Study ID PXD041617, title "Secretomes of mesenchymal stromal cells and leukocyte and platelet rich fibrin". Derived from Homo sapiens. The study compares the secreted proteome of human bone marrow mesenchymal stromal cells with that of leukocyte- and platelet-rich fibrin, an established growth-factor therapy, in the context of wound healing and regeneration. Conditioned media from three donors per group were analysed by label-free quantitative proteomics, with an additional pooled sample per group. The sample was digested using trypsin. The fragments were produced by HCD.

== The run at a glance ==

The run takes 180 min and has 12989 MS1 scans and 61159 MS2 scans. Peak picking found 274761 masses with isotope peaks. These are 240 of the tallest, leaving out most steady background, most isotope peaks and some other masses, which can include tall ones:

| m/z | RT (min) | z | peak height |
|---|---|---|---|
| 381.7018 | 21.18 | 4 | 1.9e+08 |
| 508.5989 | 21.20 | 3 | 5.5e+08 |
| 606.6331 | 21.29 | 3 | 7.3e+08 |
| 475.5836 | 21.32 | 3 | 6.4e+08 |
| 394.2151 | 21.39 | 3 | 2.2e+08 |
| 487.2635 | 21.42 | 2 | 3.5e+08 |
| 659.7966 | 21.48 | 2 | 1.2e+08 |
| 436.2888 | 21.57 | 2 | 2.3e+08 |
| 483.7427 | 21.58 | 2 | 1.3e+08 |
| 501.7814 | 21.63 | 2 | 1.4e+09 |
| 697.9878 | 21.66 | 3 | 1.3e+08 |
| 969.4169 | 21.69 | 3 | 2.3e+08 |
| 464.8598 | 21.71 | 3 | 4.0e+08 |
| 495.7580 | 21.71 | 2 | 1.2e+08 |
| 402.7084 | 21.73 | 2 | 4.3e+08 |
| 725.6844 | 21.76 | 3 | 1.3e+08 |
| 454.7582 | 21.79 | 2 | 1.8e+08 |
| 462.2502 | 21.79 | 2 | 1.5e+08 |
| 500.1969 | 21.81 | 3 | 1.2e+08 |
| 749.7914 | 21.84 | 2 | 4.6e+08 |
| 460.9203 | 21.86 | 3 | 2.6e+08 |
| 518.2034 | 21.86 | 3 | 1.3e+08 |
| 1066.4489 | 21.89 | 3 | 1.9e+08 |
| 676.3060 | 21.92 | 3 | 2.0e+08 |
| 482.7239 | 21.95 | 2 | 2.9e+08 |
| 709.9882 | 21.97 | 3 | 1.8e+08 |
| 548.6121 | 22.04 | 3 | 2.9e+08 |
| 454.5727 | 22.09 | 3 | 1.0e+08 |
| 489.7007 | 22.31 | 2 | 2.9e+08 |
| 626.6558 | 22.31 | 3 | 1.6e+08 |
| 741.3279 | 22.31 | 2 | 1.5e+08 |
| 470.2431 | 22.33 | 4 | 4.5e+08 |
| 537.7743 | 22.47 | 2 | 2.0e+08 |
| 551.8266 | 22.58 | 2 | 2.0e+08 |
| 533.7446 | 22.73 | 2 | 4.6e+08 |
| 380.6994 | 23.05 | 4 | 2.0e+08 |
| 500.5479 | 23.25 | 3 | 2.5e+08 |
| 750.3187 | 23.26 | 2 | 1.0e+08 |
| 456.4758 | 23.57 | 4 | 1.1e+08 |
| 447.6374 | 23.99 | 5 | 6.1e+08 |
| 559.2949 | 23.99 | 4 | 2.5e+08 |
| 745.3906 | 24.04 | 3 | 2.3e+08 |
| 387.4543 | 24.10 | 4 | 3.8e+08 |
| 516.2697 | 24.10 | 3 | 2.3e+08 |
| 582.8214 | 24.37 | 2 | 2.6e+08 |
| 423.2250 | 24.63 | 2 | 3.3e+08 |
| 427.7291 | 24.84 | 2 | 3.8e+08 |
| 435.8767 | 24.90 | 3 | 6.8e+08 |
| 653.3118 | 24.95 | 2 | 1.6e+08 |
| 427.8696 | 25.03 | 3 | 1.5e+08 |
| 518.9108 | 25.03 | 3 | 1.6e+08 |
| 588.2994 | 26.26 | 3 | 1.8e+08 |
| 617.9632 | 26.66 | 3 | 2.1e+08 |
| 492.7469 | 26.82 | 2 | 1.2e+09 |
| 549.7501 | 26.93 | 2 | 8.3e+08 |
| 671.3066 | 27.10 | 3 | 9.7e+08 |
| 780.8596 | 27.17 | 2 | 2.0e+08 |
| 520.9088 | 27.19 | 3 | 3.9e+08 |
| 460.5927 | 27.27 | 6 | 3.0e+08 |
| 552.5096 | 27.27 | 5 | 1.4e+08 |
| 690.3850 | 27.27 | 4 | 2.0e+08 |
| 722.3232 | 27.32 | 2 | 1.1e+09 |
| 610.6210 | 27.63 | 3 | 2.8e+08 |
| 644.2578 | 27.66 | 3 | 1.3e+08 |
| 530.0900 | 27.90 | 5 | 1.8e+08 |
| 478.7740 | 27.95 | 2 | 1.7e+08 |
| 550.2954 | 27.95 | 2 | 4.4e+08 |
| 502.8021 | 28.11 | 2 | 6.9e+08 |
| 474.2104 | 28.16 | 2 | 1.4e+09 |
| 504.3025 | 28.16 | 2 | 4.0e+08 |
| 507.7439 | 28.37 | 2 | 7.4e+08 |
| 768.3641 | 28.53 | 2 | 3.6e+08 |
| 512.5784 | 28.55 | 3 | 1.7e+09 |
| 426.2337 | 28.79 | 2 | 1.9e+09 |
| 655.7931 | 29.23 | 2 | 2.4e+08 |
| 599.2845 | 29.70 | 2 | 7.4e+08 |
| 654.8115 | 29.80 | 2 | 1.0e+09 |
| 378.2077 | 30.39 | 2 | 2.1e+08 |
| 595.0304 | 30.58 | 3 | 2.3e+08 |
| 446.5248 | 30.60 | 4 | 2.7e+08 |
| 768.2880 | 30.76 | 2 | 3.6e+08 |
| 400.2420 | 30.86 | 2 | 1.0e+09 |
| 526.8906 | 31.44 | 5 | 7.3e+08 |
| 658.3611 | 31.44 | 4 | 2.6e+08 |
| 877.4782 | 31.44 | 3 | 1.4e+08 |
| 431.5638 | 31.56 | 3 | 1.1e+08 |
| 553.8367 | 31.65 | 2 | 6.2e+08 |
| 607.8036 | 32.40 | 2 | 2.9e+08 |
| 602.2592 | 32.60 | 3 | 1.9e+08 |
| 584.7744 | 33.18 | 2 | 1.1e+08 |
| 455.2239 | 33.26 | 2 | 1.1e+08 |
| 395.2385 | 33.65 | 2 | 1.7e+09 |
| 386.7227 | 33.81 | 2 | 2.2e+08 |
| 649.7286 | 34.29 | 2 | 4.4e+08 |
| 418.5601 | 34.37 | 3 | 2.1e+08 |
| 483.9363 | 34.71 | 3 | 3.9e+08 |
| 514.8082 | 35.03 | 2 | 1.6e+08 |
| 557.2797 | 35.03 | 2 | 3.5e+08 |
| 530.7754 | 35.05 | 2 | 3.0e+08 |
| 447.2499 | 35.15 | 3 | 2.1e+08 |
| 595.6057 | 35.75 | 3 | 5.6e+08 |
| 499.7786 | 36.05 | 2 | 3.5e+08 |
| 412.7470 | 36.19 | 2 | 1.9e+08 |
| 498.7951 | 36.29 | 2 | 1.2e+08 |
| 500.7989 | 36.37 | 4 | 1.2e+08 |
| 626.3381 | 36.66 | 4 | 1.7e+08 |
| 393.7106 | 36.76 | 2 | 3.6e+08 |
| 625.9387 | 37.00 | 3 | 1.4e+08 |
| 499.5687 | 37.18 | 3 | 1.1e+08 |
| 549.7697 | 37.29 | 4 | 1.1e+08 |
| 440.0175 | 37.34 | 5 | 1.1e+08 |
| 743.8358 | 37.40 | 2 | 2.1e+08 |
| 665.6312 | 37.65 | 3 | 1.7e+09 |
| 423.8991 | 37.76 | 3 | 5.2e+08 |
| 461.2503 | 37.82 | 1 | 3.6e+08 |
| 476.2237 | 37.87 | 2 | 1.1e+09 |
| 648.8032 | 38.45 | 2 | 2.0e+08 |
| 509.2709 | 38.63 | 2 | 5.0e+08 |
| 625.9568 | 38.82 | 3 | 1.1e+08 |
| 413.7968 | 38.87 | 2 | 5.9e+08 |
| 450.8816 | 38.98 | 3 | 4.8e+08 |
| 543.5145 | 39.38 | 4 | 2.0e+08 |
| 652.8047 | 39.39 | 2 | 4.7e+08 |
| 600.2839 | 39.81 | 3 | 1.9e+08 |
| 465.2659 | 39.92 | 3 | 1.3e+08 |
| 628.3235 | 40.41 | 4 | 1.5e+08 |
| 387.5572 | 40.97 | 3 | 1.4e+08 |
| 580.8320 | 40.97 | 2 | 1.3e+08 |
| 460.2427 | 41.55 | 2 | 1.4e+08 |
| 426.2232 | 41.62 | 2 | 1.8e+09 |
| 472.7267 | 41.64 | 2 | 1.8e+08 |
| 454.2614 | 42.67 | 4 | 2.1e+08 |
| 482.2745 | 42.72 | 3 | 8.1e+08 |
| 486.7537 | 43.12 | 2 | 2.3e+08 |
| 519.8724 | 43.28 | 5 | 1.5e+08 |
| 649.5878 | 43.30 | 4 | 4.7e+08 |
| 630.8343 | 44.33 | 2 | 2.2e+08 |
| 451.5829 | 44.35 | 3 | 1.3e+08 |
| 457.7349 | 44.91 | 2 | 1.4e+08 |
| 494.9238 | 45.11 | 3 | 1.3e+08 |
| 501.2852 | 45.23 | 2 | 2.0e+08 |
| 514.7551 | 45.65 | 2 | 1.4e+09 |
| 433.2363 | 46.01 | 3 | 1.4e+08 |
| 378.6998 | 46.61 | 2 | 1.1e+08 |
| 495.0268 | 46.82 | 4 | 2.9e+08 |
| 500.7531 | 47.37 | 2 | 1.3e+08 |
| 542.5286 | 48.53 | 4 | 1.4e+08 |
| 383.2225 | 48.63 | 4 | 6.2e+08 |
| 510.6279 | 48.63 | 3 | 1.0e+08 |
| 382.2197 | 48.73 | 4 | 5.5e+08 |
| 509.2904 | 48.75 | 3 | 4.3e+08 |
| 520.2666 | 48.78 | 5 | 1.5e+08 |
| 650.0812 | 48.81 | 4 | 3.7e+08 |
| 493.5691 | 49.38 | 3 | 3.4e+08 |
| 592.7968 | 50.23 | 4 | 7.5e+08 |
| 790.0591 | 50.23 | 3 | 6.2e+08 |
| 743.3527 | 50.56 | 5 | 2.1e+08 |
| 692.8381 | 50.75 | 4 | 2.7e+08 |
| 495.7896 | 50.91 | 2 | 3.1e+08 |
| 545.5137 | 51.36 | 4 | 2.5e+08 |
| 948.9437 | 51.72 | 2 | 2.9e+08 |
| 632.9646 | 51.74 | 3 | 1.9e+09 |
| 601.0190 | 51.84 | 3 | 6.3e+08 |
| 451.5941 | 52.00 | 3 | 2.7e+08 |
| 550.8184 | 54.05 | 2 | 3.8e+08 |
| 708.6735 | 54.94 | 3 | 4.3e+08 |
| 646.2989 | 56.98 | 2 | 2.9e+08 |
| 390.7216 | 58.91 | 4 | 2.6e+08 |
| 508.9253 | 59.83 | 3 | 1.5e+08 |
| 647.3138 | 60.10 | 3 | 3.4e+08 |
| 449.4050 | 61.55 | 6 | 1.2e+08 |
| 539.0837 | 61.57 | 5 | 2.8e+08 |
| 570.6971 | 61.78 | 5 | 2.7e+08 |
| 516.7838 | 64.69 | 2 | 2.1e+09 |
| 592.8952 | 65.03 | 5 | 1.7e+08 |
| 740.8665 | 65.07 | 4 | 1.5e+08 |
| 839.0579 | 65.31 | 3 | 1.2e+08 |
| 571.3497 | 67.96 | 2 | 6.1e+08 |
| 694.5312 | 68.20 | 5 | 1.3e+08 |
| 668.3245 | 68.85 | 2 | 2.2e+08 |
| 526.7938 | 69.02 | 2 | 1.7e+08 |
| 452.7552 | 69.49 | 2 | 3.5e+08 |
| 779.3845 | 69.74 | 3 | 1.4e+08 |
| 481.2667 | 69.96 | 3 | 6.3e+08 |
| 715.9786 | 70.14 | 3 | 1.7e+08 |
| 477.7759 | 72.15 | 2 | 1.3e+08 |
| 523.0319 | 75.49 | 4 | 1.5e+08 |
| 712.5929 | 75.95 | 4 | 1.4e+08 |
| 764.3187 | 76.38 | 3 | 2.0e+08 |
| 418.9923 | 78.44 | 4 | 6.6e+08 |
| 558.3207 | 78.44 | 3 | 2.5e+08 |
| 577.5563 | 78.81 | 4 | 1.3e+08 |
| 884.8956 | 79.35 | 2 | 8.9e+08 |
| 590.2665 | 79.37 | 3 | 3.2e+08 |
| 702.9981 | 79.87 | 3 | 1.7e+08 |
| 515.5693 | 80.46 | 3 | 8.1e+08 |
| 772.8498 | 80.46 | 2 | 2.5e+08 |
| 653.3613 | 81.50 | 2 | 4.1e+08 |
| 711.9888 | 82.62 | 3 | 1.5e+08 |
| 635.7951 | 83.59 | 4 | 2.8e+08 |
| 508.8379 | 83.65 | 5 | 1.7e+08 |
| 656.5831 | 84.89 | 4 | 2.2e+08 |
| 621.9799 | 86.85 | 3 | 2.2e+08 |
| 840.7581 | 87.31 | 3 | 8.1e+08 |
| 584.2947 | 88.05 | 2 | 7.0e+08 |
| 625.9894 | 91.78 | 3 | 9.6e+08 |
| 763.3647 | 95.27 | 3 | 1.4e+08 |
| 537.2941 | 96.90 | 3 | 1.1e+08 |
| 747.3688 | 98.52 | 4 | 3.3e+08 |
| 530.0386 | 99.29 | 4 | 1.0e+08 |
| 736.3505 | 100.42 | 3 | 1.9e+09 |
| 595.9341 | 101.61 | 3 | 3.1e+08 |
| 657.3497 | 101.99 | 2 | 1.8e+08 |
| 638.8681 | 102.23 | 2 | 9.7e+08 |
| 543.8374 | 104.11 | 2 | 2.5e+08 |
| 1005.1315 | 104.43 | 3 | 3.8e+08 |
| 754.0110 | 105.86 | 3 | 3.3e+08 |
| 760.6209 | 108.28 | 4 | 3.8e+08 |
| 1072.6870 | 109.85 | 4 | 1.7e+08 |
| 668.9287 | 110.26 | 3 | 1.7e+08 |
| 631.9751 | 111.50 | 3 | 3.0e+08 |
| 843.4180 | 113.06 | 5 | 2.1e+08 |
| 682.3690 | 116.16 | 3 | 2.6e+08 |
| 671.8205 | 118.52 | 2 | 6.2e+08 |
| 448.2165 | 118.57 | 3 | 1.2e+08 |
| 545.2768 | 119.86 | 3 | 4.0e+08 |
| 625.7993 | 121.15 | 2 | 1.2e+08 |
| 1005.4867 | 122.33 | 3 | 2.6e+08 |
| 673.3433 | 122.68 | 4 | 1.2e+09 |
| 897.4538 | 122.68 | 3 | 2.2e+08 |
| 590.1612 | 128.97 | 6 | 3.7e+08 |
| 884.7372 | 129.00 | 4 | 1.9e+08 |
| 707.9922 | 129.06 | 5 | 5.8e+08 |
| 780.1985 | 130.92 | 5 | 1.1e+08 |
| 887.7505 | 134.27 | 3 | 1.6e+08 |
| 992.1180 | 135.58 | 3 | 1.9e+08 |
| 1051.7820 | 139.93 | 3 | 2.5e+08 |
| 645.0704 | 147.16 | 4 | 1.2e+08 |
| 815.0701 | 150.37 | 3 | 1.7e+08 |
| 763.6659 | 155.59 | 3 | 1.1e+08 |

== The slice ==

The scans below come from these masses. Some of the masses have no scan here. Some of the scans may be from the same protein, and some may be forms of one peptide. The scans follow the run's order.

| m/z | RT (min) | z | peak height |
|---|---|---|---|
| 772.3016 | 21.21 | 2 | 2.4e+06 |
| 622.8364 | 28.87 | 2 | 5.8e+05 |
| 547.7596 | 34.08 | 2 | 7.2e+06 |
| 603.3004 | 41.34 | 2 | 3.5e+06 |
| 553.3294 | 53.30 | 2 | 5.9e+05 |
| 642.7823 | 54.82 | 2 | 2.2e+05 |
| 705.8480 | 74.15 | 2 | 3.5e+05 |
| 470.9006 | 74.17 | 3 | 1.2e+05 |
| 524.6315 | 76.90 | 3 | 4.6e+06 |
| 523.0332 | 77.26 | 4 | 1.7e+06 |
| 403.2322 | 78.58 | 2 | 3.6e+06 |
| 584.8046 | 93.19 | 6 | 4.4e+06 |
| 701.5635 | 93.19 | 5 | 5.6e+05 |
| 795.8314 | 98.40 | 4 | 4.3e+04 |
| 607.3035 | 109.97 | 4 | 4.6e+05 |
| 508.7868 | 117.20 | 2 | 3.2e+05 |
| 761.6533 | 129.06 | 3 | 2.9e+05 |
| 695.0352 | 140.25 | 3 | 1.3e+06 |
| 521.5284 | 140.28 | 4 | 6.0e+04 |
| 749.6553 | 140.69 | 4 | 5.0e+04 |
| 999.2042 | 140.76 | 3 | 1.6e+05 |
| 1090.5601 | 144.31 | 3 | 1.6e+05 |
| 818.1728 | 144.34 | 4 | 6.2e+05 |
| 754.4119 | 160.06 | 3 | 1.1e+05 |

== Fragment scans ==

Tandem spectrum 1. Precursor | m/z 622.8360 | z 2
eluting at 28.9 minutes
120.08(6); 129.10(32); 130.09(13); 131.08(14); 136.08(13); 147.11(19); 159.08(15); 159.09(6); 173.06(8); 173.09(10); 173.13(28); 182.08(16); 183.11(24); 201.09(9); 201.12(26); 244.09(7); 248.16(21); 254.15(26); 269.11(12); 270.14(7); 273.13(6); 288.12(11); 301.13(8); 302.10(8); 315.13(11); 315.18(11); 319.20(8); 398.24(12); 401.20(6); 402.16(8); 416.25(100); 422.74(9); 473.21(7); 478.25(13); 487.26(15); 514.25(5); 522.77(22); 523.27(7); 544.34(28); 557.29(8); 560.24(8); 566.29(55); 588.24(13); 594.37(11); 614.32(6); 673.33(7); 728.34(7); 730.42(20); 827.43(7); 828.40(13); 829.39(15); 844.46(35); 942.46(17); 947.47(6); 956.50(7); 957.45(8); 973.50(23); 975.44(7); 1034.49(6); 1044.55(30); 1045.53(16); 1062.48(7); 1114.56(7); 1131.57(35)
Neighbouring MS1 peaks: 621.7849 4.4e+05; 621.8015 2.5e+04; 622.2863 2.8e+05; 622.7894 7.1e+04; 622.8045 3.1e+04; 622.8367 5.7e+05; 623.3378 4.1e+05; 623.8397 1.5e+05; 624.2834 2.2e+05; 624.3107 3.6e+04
Candidate: ISAENWKPATK
Confidence: almost certain
From: Ubiquitin-conjugating enzyme E2 L3 (UBE2L3, P68036) (or a close relative)
Labelled peaks:
129.10  y1-H2O
130.09  y1-NH3
131.08  internal SA-CO
147.11  y1
159.08  internal SA
159.09  immonium W
173.09  internal AT
173.13  a2
183.11  b2-H2O
201.09  internal AE
201.12  b2
244.09  internal EN
248.16  y2
254.15  b3-H2O
270.14  internal PAT
273.13  internal NW-CO
288.12  internal SAE
301.13  internal NW
315.13  internal AEN
315.18  internal WK
319.20  y3
398.24  y4-H2O
402.16  internal SAEN
416.25  y4
422.74  y7^2
478.25  y8-H2O^2
487.26  y8^2
522.77  y9^2
544.34  y5
557.29  y10-H2O^2
566.29  y10^2
614.32  p-NH3^2
730.42  y6
827.43  y7-NH3
844.46  y7
973.50  y8
1044.55  y9
1114.56  y10-NH3
1131.57  y10

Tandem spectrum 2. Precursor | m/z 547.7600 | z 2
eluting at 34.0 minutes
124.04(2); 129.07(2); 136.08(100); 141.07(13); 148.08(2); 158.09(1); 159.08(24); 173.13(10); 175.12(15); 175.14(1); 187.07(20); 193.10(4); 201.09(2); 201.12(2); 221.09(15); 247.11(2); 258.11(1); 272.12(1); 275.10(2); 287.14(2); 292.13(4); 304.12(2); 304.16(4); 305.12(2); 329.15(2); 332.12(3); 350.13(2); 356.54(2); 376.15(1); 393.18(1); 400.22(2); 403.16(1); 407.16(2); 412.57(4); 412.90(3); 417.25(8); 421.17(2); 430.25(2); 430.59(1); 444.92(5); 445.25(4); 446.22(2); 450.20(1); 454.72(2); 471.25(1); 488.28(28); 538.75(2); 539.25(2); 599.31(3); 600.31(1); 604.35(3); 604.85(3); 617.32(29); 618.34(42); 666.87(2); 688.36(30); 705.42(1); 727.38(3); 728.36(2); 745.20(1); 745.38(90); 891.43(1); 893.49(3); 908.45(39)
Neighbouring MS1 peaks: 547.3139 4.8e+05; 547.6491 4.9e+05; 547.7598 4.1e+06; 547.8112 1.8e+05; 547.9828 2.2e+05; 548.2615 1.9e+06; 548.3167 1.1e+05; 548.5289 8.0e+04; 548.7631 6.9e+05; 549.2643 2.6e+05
Candidate: GEYGAEALER
Confidence: almost certain
From: Hemoglobin subunit alpha (HBA1, P69905) (or a close relative)
Labelled peaks:
129.07  internal GA
136.08  immonium Y
158.09  y1-NH3
159.08  a2
175.12  y1
187.07  b2
193.10  internal YG-CO
201.09  internal AE
221.09  internal YG
258.11  internal GAE
272.12  internal AEA
287.14  y2-NH3
292.13  internal YGA
304.16  y2
329.15  internal GAEA
332.12  b3-H2O
350.13  b3
400.22  y3-NH3
407.16  b4
417.25  y3
421.17  internal EYGA
446.22  y8-NH3^2
454.72  y8^2
471.25  y4-NH3
488.28  y4
538.75  p-H2O^2
539.25  p-H2O^2 M+1
599.31  y5-H2O
617.32  y5
688.36  y6
727.38  y7-H2O
728.36  y7-NH3
745.38  y7
908.45  y8

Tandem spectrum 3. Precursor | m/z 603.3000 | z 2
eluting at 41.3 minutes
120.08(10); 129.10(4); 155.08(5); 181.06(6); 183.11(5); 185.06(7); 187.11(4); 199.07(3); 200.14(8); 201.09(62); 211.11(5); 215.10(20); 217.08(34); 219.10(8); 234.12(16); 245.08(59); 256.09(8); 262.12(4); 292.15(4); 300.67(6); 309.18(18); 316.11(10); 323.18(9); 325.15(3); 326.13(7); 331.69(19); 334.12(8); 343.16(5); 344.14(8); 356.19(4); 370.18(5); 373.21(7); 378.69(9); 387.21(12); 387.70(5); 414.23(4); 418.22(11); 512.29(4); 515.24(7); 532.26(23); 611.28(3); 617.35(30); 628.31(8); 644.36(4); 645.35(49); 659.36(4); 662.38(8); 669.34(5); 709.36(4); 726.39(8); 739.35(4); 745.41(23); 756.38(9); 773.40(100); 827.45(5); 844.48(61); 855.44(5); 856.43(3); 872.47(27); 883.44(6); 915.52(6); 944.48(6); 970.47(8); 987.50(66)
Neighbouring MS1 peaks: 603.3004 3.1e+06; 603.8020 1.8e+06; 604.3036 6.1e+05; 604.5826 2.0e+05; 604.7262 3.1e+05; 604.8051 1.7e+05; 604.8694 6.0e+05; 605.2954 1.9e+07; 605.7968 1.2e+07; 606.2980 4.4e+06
Candidate: NFRNIQVDEA
Confidence: almost certain
From: Ubiquitin-conjugating enzyme E2 L3 (UBE2L3, P68036) (or a close relative)
Labelled peaks:
120.08  immonium F
187.11  internal VD-CO
201.09  y2-H2O
215.10  internal VD
217.08  internal DE-CO
219.10  y2
234.12  a2
245.08  internal DE
262.12  b2
316.11  y3-H2O
323.18  b5^2
326.13  internal VDE-H2O
334.12  y3
344.14  internal VDE
378.69  b6-NH3^2
387.21  b6^2
418.22  b3
512.29  internal RNIQ
515.24  b4-NH3
532.26  b4
617.35  a5
628.31  b5-NH3
645.35  b5
745.41  a6
756.38  b6-NH3
773.40  b6
844.48  a7
855.44  b7-NH3
872.47  b7
944.48  y8
970.47  b8-NH3
987.50  b8

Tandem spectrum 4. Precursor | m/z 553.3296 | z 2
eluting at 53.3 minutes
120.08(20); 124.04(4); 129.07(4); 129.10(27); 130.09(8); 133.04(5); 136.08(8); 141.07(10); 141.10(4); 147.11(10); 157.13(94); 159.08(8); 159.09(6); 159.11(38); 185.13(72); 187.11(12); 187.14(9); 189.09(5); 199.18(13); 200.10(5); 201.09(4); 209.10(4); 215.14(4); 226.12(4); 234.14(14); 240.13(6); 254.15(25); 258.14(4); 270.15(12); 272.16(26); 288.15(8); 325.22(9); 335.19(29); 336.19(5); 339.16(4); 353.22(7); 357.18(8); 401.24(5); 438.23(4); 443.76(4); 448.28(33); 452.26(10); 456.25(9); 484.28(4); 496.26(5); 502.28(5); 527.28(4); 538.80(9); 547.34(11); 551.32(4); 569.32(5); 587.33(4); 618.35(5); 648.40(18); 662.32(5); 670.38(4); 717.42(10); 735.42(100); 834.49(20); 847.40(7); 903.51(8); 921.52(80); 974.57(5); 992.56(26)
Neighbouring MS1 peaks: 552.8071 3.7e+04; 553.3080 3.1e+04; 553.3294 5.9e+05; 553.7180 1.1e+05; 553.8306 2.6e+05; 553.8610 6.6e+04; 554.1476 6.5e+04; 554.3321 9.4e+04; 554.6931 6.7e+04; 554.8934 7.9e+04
Candidate: LASVSTVLTSK
Confidence: almost certain
From: Hemoglobin subunit alpha (HBA1, P69905) (or a close relative)
Labelled peaks:
129.10  y1-H2O
130.09  y1-NH3
141.07  internal AS-H2O
147.11  y1
157.13  a2
159.08  internal AS
159.11  internal SV-CO
185.13  b2
187.11  internal SV
187.14  internal LT-CO
189.09  internal ST
215.14  internal LT
234.14  y2
240.13  internal ASV-H2O
254.15  b3-H2O
258.14  internal ASV
270.15  internal VST-H2O
272.16  b3
288.15  internal VST
335.19  y3
353.22  b4-H2O
401.24  internal STVL
448.28  y4
452.26  y9-H2O^2
547.34  y5
648.40  y6
717.42  y7-H2O
735.42  y7
834.49  y8
903.51  y9-H2O
921.52  y9
992.56  y10

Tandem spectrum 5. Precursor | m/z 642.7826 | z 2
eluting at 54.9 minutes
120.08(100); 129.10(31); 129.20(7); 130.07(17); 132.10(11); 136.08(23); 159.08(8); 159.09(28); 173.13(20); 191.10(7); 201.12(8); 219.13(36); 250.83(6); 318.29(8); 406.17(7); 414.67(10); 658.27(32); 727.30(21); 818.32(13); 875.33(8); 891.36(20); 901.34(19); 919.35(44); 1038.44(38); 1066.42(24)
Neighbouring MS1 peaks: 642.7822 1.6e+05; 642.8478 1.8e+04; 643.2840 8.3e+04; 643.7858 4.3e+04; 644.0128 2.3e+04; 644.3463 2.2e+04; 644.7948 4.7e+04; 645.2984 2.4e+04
Candidate: RQEEDC(+57.02)TFSI
Confidence: almost certain
From: Complement component C6 (C6, P13671)
Labelled peaks:
120.08  immonium F
132.10  y1
201.12  y2-H2O
219.13  y2
658.27  b5
818.32  b6
891.36  a7
901.34  b7-H2O
919.35  b7
1066.42  b8

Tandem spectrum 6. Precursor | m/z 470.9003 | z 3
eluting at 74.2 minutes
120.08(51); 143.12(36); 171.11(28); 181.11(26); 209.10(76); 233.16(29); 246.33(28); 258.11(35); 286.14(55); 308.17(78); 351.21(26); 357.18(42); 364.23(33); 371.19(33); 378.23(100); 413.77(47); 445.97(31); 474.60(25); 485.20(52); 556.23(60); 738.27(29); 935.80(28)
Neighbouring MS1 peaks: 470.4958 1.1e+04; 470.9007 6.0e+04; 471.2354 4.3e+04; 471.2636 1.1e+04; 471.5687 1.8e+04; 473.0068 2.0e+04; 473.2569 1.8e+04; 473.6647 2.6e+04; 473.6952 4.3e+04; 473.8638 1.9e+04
Candidate: VADALTNAVAHVDD
Confidence: highly likely
From: Hemoglobin subunit alpha (HBA1, P69905) (or a close relative)
Labelled peaks:
143.12  a2
171.11  b2
258.11  internal ADA
286.14  b3
308.17  internal VAH
357.18  b4
371.19  internal ADAL
485.20  y4
556.23  y5

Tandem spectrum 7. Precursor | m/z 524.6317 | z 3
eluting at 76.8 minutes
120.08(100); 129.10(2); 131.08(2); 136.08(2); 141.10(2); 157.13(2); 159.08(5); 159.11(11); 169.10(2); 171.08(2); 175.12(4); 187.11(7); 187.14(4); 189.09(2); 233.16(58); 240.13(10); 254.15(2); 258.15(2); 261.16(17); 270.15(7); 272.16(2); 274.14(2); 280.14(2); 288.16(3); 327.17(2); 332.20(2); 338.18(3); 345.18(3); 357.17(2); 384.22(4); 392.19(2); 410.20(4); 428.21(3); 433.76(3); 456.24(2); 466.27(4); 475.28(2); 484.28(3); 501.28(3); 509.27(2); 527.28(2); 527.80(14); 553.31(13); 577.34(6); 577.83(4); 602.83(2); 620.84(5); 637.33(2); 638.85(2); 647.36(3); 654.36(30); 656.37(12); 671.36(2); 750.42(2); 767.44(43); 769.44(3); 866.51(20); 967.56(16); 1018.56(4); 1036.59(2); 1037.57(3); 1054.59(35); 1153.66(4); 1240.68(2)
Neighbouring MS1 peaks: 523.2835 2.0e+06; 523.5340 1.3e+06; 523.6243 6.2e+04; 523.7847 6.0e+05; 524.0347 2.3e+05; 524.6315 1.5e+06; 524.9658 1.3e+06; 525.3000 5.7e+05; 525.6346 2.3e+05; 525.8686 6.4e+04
Candidate: FLASVSTVLTSKYR
Confidence: almost certain
From: Hemoglobin subunit alpha (HBA1, P69905) (or a close relative)
Labelled peaks:
120.08  immonium F
131.08  internal AS-CO
136.08  immonium Y
159.08  internal AS
159.11  internal SV-CO
169.10  internal SV-H2O
171.08  internal ST-H2O
175.12  y1
187.11  internal SV
189.09  internal ST
233.16  a2
240.13  internal ASV-H2O
254.15  internal LAS-H2O
258.15  internal ASV
261.16  b2
270.15  internal VST-H2O
272.16  internal LAS
274.14  internal SVS
288.16  internal VST
332.20  b3
338.18  y2
345.18  internal ASVS
384.22  y6^2
433.76  y7^2
466.27  y3
475.28  y8-H2O^2
484.28  y8^2
527.80  y9^2
553.31  y4
577.34  y10^2
620.84  y11^2
637.33  y5-NH3
647.36  y12-H2O^2
654.36  y5
656.37  y12^2
750.42  y6-NH3
767.44  y6
866.51  y7
967.56  y8
1036.59  y9-H2O
1037.57  y9-NH3
1054.59  y9
1153.66  y10
1240.68  y11

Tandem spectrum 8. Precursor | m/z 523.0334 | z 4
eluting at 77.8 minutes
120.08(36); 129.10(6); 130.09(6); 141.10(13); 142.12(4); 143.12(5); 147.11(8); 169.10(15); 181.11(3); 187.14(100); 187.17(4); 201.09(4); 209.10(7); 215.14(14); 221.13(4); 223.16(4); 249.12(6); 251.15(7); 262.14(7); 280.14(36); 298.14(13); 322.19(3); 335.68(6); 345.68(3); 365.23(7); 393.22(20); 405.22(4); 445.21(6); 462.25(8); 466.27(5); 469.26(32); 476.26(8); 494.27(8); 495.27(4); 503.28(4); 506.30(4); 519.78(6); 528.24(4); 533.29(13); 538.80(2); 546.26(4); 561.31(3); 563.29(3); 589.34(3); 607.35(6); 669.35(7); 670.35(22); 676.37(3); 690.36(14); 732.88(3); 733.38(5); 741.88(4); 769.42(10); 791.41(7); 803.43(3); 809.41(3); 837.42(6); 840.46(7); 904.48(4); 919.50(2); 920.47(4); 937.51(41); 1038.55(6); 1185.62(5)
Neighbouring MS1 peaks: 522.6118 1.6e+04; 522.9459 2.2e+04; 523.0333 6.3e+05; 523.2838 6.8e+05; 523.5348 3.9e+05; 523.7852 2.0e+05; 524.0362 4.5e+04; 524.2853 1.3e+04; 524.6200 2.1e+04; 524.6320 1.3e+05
Candidate: TLAAHLPAEFTPAVHASLDK
Confidence: almost certain
From: Hemoglobin subunit alpha (HBA1, P69905) (or a close relative)
Labelled peaks:
120.08  immonium F
129.10  y1-H2O
130.09  y1-NH3
141.10  internal PA-CO
147.11  y1
169.10  internal PA
181.11  internal AH-CO
187.14  a2
201.09  internal AE
209.10  internal AH
215.14  b2
221.13  internal FT-CO
223.16  internal HL-CO
249.12  internal FT
251.15  internal HL
262.14  y2
280.14  internal AAH
298.14  internal PAE
322.19  internal AHL
335.68  y6^2
393.22  internal LAAH
405.22  internal PAVH
445.21  internal PAEF
462.25  y4
466.27  a5
469.26  y9^2
476.26  b5-H2O
494.27  b5
519.78  y10^2
533.29  y5
546.26  internal PAEFT
607.35  b6
670.35  y6
732.88  y14-H2O^2
741.88  y14^2
769.42  y7
840.46  y8
904.48  b9
919.50  y9-H2O
920.47  y9-NH3
937.51  y9
1038.55  y10
1185.62  y11

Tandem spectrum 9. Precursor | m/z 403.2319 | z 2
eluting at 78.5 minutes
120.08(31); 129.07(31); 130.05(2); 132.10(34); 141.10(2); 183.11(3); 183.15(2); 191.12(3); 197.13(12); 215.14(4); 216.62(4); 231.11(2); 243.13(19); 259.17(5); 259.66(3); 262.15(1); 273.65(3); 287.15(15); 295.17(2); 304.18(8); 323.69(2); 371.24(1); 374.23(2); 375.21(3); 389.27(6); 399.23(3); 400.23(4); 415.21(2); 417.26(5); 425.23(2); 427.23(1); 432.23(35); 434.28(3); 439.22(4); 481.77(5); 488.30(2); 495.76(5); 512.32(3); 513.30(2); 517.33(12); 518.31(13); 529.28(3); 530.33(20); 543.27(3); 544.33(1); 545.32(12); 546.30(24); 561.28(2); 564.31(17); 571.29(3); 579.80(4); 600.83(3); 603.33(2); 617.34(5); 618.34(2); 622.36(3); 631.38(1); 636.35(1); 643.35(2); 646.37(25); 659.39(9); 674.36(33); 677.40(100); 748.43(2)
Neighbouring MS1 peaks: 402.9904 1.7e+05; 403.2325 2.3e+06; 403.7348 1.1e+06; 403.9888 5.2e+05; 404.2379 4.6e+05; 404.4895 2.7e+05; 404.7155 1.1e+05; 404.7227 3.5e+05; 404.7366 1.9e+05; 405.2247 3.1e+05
Candidate: GAFRIEI
Confidence: almost certain
From: Ubiquitin-conjugating enzyme E2 L3 (UBE2L3, P68036) (or a close relative)
Labelled peaks:
120.08  immonium F
129.07  b2
132.10  y1
216.62  b4^2
243.13  y2-H2O
304.18  internal FR
374.23  y3
375.21  internal AFR
399.23  internal RIE
415.21  b4-NH3
417.26  internal FRI
432.23  b4
512.32  y4-H2O
513.30  y4-NH3
517.33  a5
530.33  y4
545.32  b5
546.30  internal FRIE
646.37  a6
659.39  y5-H2O
674.36  b6
677.40  y5
748.43  y6

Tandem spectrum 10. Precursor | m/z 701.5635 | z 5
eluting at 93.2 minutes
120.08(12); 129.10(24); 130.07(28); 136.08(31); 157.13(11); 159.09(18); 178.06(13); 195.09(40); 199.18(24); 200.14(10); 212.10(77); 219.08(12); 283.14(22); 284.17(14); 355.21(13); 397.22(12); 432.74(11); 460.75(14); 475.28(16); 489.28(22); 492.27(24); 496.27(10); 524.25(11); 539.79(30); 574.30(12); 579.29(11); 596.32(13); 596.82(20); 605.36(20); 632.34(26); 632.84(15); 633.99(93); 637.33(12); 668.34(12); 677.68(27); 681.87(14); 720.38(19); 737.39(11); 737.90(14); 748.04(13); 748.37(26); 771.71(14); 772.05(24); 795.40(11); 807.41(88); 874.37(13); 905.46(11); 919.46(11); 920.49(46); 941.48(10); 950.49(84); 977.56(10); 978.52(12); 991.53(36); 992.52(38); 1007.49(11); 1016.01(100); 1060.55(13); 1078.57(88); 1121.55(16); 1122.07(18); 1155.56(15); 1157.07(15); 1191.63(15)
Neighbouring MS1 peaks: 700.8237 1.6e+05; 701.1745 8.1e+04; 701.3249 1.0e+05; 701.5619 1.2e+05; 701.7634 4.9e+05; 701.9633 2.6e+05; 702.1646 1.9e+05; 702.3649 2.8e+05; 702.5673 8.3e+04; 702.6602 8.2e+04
Candidate: GHGKKVADALTNAVAHVDDMPNALSALSDLHAHK
Confidence: almost certain
From: Hemoglobin subunit alpha (HBA1, P69905) (or a close relative)
Labelled peaks:
129.10  y1-H2O
195.09  b2
212.10  internal PN
283.14  internal PNA
284.17  y2
355.21  y3
397.22  b8^2
432.74  b9^2
460.75  y8^2
489.28  b10^2
492.27  y4
496.27  y9^2
539.79  b11^2
596.32  y11^2
596.82  b12^2
605.36  y5
632.34  b13^2
633.99  b19^3
677.68  b20^3
681.87  b14^2
720.38  y6
737.39  y14^2
737.90  y14^2 M+1
748.04  b22^3
748.37  b22^3 M+1
771.71  b23^3
772.05  b23^3 M+1
807.41  y7
920.49  y8
941.48  b19-H2O^2
950.49  b19^2
977.56  b10
991.53  y9
992.52  y9 M+1
1007.49  b20-NH3^2
1016.01  b20^2
1060.55  y10-H2O
1078.57  y10
1121.55  b22^2
1157.07  b23^2
1191.63  y11

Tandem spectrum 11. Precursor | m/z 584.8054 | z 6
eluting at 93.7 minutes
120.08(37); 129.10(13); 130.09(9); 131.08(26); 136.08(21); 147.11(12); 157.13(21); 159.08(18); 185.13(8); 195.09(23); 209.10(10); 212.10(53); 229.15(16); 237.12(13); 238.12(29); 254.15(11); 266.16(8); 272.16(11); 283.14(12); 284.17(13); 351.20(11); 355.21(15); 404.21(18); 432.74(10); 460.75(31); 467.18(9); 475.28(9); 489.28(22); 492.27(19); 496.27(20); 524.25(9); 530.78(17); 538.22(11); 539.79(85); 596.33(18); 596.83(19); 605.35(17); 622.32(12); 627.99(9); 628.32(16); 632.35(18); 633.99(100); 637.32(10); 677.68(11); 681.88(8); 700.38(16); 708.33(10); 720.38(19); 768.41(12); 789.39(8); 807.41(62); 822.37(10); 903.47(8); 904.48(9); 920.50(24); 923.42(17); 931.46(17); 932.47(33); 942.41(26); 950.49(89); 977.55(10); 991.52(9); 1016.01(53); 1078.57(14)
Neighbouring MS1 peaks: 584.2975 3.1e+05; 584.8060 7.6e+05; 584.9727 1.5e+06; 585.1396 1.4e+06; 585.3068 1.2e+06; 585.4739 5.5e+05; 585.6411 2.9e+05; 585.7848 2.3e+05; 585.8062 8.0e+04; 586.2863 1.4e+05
Same neutral mass as scan 10, at another charge and at about the same time. The peaks in common include scan 10's y6, y7, y8, y8^2, y9, y9^2, y10 and y11^2.
Candidate: GHGKKVADALTNAVAHVDDMPNALSALSDLHAHK
Confidence: almost certain
From: Hemoglobin subunit alpha (HBA1, P69905) (or a close relative)
Labelled peaks:
129.10  y1-H2O
130.09  y1-NH3
131.08  internal SA-CO
147.11  y1
157.13  internal AL-CO
159.08  internal SA
185.13  internal AL
195.09  b2
209.10  internal AH
212.10  internal PN
254.15  internal ALS-H2O
266.16  y2-H2O
272.16  internal ALS
283.14  internal PNA
284.17  y2
355.21  y3
404.21  y7^2
432.74  b9^2
460.75  y8^2
489.28  b10^2
492.27  y4
496.27  y9^2
530.78  y10-H2O^2
539.79  y10^2
596.33  y11^2
596.83  b12^2
605.35  y5
632.35  b13^2
633.99  b19^3
677.68  b20^3
681.88  b14^2
720.38  y6
789.39  y7-H2O
807.41  y7
903.47  y8-NH3
904.48  y8-NH3 M+1
920.50  y8
950.49  b19^2
977.55  b10
991.52  y9
1016.01  b20^2
1078.57  y10

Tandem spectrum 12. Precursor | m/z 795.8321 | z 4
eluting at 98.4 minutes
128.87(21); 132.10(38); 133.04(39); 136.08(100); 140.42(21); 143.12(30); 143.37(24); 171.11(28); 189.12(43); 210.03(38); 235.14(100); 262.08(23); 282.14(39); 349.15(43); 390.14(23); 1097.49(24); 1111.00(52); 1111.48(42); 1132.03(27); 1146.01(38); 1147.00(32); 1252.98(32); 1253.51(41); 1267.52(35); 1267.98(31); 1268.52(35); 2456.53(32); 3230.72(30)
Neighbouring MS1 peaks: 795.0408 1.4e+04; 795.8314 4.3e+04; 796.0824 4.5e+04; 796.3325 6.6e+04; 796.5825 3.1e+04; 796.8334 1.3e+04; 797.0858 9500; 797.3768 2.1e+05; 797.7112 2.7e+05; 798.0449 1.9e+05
Candidate: unidentified

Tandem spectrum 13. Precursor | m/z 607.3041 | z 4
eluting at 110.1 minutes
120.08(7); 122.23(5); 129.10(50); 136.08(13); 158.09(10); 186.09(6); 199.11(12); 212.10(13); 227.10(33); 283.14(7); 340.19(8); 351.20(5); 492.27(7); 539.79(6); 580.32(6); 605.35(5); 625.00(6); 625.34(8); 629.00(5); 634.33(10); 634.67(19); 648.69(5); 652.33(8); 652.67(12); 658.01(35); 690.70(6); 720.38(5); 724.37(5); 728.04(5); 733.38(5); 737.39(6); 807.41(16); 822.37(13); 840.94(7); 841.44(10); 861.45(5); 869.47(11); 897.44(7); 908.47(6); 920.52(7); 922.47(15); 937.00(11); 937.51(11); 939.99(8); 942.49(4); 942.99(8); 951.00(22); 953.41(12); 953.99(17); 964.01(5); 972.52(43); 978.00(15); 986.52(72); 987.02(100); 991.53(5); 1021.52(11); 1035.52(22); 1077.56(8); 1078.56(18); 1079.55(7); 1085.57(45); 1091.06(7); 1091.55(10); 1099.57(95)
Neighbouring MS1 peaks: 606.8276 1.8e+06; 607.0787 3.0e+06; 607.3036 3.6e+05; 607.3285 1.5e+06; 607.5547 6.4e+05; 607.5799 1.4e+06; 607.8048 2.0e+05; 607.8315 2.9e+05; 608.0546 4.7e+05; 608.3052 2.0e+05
Compared with scan 10, this peptide measures about 1077.59 Da lighter. Recurring here: scan 10's y4, y5, y6, y7, y9, y10 and y14^2.
Candidate: NAVAHVDDMPNALSALSDLHAHK
Confidence: highly likely
From: Hemoglobin subunit alpha (HBA1, P69905) (or a close relative)
Labelled peaks:
129.10  y1-H2O
158.09  a2
186.09  b2
492.27  y4
539.79  y10^2
605.35  y5
720.38  y6
737.39  y14^2
807.41  y7
822.37  b8
953.41  b9
991.53  y9
1078.56  y10

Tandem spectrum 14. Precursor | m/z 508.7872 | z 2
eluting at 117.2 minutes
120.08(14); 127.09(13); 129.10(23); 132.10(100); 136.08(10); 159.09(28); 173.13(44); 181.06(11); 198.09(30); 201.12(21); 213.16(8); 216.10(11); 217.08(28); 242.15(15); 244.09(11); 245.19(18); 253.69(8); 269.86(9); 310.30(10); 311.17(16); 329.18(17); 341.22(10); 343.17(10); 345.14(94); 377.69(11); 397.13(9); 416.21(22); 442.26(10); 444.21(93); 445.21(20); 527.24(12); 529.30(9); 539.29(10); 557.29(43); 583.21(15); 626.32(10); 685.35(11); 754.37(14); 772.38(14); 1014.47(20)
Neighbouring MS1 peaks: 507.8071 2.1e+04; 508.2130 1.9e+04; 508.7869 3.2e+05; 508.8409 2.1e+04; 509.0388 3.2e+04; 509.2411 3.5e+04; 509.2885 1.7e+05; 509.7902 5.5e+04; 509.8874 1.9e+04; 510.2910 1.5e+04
Candidate: TDQVIQSLI
Confidence: almost certain
From: Ubiquitin-conjugating enzyme E2 L3 (UBE2L3, P68036) (or a close relative)
Labelled peaks:
132.10  y1
173.13  internal SL-CO
198.09  internal QS-H2O
201.12  internal SL
213.16  internal VI
216.10  internal QS
217.08  b2
242.15  internal IQ
244.09  internal DQ
245.19  y2
311.17  internal IQS-H2O
329.18  internal IQS
341.22  internal QVI
345.14  b3
416.21  a4
442.26  y4-H2O
444.21  b4
539.29  b5-H2O
557.29  b5
685.35  b6
754.37  b7-H2O
772.38  b7

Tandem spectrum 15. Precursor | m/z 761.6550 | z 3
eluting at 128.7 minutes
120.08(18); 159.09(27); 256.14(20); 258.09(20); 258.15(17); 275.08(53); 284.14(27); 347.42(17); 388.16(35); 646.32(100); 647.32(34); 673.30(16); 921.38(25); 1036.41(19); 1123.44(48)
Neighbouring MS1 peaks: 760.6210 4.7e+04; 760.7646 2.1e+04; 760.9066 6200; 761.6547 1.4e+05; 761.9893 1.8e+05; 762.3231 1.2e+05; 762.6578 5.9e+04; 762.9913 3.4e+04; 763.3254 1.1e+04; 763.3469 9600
Candidate: NC(+57.02)LLGDFGPWSDC(+57.02)DPC(+57.02)IEK
Confidence: highly likely
From: Complement component C6 (C6, P13671)
Labelled peaks:
120.08  immonium F
159.09  immonium W
256.14  internal PW-CO
258.09  internal PC(+57.02)
258.15  y2-H2O
275.08  b2
284.14  internal PW
388.16  b3
646.32  y5
673.30  b6
921.38  y7
1036.41  y8
1123.44  y9

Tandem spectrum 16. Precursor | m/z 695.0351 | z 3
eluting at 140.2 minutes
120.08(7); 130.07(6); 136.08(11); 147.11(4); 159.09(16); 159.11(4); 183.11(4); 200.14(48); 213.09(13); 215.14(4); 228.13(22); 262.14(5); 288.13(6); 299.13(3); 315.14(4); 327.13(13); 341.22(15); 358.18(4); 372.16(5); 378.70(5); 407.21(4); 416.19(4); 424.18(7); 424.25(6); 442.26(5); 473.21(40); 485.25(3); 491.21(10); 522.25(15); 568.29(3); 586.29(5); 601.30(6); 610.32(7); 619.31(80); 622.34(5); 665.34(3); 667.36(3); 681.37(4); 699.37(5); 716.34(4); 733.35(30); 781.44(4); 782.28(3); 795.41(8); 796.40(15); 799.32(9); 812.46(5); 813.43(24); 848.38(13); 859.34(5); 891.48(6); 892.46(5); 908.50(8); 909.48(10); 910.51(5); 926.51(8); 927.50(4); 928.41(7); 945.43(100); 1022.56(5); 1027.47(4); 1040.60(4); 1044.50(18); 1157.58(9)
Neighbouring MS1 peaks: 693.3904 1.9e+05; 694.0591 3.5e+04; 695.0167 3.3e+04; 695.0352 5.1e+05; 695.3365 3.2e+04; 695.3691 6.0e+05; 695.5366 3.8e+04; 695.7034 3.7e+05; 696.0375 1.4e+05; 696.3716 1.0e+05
Candidate: NLLTWQGLIVPDNPPYDK
Confidence: almost certain
From: Ubiquitin-conjugating enzyme E2 L3 (UBE2L3, P68036)
Labelled peaks:
136.08  immonium Y
147.11  y1
159.09  immonium W
200.14  a2
213.09  internal PD
215.14  internal LT
228.13  b2
262.14  y2
288.13  internal TW
315.14  internal WQ
327.13  internal PDN
341.22  b3
358.18  y6-H2O^2
372.16  internal WQG
416.19  internal TWQ
424.18  internal PDNP
424.25  b4-H2O
442.26  b4
473.21  y8^2
485.25  internal WQGL
522.25  y4
601.30  y5-H2O
610.32  b5-H2O
619.31  y5
733.35  y6
795.41  b7-H2O
796.40  b7-NH3
813.43  b7
848.38  y7
908.50  b8-H2O
909.48  b8-NH3
926.51  b8
928.41  y8-NH3
945.43  y8
1022.56  b9-NH3
1027.47  y9-NH3
1044.50  y9
1157.58  y10

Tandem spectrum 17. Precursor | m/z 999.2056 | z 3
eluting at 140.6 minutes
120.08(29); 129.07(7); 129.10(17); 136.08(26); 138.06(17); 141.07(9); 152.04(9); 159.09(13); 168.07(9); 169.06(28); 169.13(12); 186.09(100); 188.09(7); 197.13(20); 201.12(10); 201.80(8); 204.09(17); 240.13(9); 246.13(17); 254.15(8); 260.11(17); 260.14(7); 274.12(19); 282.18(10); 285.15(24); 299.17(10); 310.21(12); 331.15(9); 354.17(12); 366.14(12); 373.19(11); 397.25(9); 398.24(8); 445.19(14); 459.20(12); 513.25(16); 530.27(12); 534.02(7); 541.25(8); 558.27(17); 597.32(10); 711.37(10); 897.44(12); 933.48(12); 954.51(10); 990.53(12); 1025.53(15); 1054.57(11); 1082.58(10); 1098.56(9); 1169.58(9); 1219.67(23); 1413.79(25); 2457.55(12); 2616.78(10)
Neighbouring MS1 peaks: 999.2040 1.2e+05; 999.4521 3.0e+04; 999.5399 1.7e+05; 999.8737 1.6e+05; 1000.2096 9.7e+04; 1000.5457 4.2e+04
Candidate: GQVC(+57.02)LPVISAENWKPATKTDQVIQSLI
Confidence: highly likely
From: Ubiquitin-conjugating enzyme E2 L3 (UBE2L3, P68036) (or a close relative)
Labelled peaks:
159.09  immonium W
169.06  b2-NH3
186.09  b2
285.15  b3
310.21  internal LPV
373.19  internal VC(+57.02)L
397.25  internal PVIS
445.19  b4
530.27  a5
541.25  b5-NH3
558.27  b5
954.51  b9
990.53  b18^2
1025.53  b10
1098.56  b20^2
1219.67  y22^2
1413.79  y13

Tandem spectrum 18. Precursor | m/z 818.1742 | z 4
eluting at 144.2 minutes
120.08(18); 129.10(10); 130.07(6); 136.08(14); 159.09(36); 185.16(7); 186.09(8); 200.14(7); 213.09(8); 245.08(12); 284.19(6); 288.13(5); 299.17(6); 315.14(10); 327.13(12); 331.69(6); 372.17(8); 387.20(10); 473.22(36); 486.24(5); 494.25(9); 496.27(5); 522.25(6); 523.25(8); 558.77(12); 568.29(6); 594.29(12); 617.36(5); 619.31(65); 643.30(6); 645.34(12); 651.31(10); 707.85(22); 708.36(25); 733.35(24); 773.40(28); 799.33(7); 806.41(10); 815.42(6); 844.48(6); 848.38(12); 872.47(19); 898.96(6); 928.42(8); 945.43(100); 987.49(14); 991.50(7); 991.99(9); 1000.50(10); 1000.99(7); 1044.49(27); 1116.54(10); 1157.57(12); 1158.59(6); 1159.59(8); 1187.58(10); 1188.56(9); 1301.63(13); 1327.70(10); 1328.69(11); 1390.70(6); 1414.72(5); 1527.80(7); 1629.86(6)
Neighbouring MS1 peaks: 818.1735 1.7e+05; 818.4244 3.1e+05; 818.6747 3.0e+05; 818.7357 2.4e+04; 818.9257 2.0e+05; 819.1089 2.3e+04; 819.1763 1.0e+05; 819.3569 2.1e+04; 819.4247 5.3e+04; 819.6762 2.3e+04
Relative to scan 16, this peptide measures about 1186.58 Da heavier. Recurring here: scan 16's y4, y5, y6, y7, y8, y8^2, y9 and y10. Shifted by that mass: scan 16's b2 to 1414.72 (b12 here), b3 to 1527.80 (b13 here).
Candidate: NFRNIQVDEANLLTWQGLIVPDNPPYDK
Confidence: almost certain
From: Ubiquitin-conjugating enzyme E2 L3 (UBE2L3, P68036)
Labelled peaks:
120.08  immonium F
129.10  y1-H2O
136.08  immonium Y
159.09  immonium W
186.09  internal AN
213.09  internal PD
245.08  internal DE
288.13  internal TW
299.17  internal ANL
315.14  internal WQ
327.13  internal PDN
372.17  internal WQG
387.20  b6^2
473.22  y8^2
494.25  b8^2
522.25  y4
558.77  b9^2
594.29  b10^2
619.31  y5
645.34  b5
651.31  b11^2
707.85  b12^2
708.36  b12^2 M+1
733.35  y6
773.40  b6
806.41  b14-NH3^2
844.48  a7
848.38  y7
872.47  b7
898.96  b15-H2O^2
928.42  y8-NH3
945.43  y8
987.49  b8
991.50  b17-H2O^2
991.99  b17-NH3^2
1000.50  b17^2
1044.49  y9
1116.54  b9
1157.57  y10
1187.58  b10
1301.63  b11
1327.70  y12
1328.69  y12 M+1
1414.72  b12
1527.80  b13

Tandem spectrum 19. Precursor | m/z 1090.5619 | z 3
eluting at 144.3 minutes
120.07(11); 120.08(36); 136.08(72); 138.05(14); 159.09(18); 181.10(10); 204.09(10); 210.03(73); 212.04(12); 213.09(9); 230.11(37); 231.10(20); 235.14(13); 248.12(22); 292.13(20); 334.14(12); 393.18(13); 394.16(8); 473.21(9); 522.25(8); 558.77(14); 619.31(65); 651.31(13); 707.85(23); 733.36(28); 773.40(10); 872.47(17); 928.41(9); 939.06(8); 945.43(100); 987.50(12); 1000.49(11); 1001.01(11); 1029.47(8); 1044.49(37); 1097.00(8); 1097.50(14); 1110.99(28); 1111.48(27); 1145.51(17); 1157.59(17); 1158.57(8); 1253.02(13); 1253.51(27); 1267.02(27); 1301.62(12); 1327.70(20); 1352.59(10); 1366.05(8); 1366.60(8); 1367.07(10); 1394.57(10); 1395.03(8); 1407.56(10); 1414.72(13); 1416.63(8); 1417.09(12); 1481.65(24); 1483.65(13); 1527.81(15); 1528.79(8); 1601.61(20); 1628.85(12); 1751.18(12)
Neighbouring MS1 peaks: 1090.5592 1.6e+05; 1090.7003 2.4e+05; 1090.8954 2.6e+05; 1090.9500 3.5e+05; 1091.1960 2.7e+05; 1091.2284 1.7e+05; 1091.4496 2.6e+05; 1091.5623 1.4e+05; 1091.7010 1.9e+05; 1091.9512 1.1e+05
The same neutral mass as scan 18, in a different charge state and at about the same time. The peaks in common include that scan's b17^2, y4, y5, y6, y8, y9, y10 and y12.
Candidate: NFRNIQVDEANLLTWQGLIVPDNPPYDK
Confidence: almost certain
From: Ubiquitin-conjugating enzyme E2 L3 (UBE2L3, P68036)
Labelled peaks:
120.08  immonium F
136.08  immonium Y
159.09  immonium W
213.09  internal PD
522.25  y4
558.77  b9^2
619.31  y5
651.31  b11^2
707.85  b12^2
733.36  y6
773.40  b6
872.47  b7
928.41  y8-NH3
945.43  y8
987.50  b8
1000.49  b17^2
1044.49  y9
1157.59  y10
1301.62  b11
1327.70  y12
1414.72  b12
1527.81  b13
1628.85  b14

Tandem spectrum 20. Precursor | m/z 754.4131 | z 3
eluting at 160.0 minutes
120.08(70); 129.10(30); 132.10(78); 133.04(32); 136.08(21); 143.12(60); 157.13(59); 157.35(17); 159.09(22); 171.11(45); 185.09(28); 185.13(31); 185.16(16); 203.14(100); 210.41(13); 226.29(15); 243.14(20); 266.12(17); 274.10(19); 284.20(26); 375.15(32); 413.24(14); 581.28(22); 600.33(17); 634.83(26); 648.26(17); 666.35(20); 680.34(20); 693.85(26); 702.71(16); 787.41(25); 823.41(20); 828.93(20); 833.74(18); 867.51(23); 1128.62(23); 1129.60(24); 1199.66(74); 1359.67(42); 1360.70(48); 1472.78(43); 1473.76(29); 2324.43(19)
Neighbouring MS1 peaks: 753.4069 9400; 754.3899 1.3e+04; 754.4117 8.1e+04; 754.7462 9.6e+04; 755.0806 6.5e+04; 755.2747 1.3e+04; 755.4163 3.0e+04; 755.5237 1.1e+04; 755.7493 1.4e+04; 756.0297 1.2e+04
Candidate: AVLENALRNFAC(+57.02)LTTGDVIAI
Confidence: highly likely
From: Ubiquitin recognition factor in ER-associated degradation protein 1 (UFD1, Q92890)
Labelled peaks:
120.08  immonium F
132.10  y1
133.04  immonium C(cam)
143.12  a2
171.11  b2
185.13  y2-H2O
203.14  y2
274.10  internal TGD
284.20  b3
375.15  internal TTGD
413.24  b4
581.28  b6-NH3
600.33  b11^2
680.34  b12^2
787.41  b14^2
828.93  b15-H2O^2
867.51  b8
1128.62  b10
1199.66  b11
1359.67  b12
1472.78  b13

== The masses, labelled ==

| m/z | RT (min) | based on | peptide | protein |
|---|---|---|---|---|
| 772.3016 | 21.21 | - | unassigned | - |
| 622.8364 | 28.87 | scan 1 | ISAENWKPATK | UBE2L3 (or a close relative) |
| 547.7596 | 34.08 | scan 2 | GEYGAEALER | HBA1 (or a close relative) |
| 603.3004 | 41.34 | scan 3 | NFRNIQVDEA | UBE2L3 (or a close relative) |
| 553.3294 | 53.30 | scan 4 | LASVSTVLTSK | HBA1 (or a close relative) |
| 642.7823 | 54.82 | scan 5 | RQEEDC(+57.02)TFSI | C6 |
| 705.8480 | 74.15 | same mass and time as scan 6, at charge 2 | VADALTNAVAHVDD | HBA1 (or a close relative) |
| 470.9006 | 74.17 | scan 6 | VADALTNAVAHVDD | HBA1 (or a close relative) |
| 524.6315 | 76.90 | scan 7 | FLASVSTVLTSKYR | HBA1 (or a close relative) |
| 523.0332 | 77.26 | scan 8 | TLAAHLPAEFTPAVHASLDK | HBA1 (or a close relative) |
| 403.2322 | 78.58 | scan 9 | GAFRIEI | UBE2L3 (or a close relative) |
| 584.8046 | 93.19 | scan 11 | GHGKKVADALTNAVAHVDDMPNALSALSDLHAHK | HBA1 (or a close relative) |
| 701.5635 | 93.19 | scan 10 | GHGKKVADALTNAVAHVDDMPNALSALSDLHAHK | HBA1 (or a close relative) |
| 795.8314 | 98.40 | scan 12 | unassigned | - |
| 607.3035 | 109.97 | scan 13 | NAVAHVDDMPNALSALSDLHAHK | HBA1 (or a close relative) |
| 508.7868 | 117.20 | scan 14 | TDQVIQSLI | UBE2L3 (or a close relative) |
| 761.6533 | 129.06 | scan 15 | NC(+57.02)LLGDFGPWSDC(+57.02)DPC(+57.02)IEK | C6 |
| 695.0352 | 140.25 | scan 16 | NLLTWQGLIVPDNPPYDK | UBE2L3 |
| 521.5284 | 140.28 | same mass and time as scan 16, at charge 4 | NLLTWQGLIVPDNPPYDK | UBE2L3 |
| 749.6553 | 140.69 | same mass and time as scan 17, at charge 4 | GQVC(+57.02)LPVISAENWKPATKTDQVIQSLI | UBE2L3 (or a close relative) |
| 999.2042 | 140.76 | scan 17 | GQVC(+57.02)LPVISAENWKPATKTDQVIQSLI | UBE2L3 (or a close relative) |
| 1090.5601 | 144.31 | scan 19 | NFRNIQVDEANLLTWQGLIVPDNPPYDK | UBE2L3 |
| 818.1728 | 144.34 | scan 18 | NFRNIQVDEANLLTWQGLIVPDNPPYDK | UBE2L3 |
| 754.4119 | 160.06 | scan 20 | AVLENALRNFAC(+57.02)LTTGDVIAI | UFD1 |

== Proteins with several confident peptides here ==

- Scans 1, 3, 9, 14, 16, 17, 18 and 19: 7 peptides of Ubiquitin-conjugating enzyme E2 L3 (UBE2L3, P68036). These scans cover residues 21-55 and 83-109 of its 154 residues. 5 of the peptides could also come from a close relative.
- Scans 2, 4, 6, 7, 8, 10, 11 and 13: 7 peptides of Hemoglobin subunit alpha (HBA1, P69905). These scans cover residues 23-32, 58-91 and 109-142 of its 142 residues.
- Scans 5 and 15: 2 peptides of Complement component C6 (C6, P13671). These scans cover residues 81-99 and 606-615 of its 934 residues.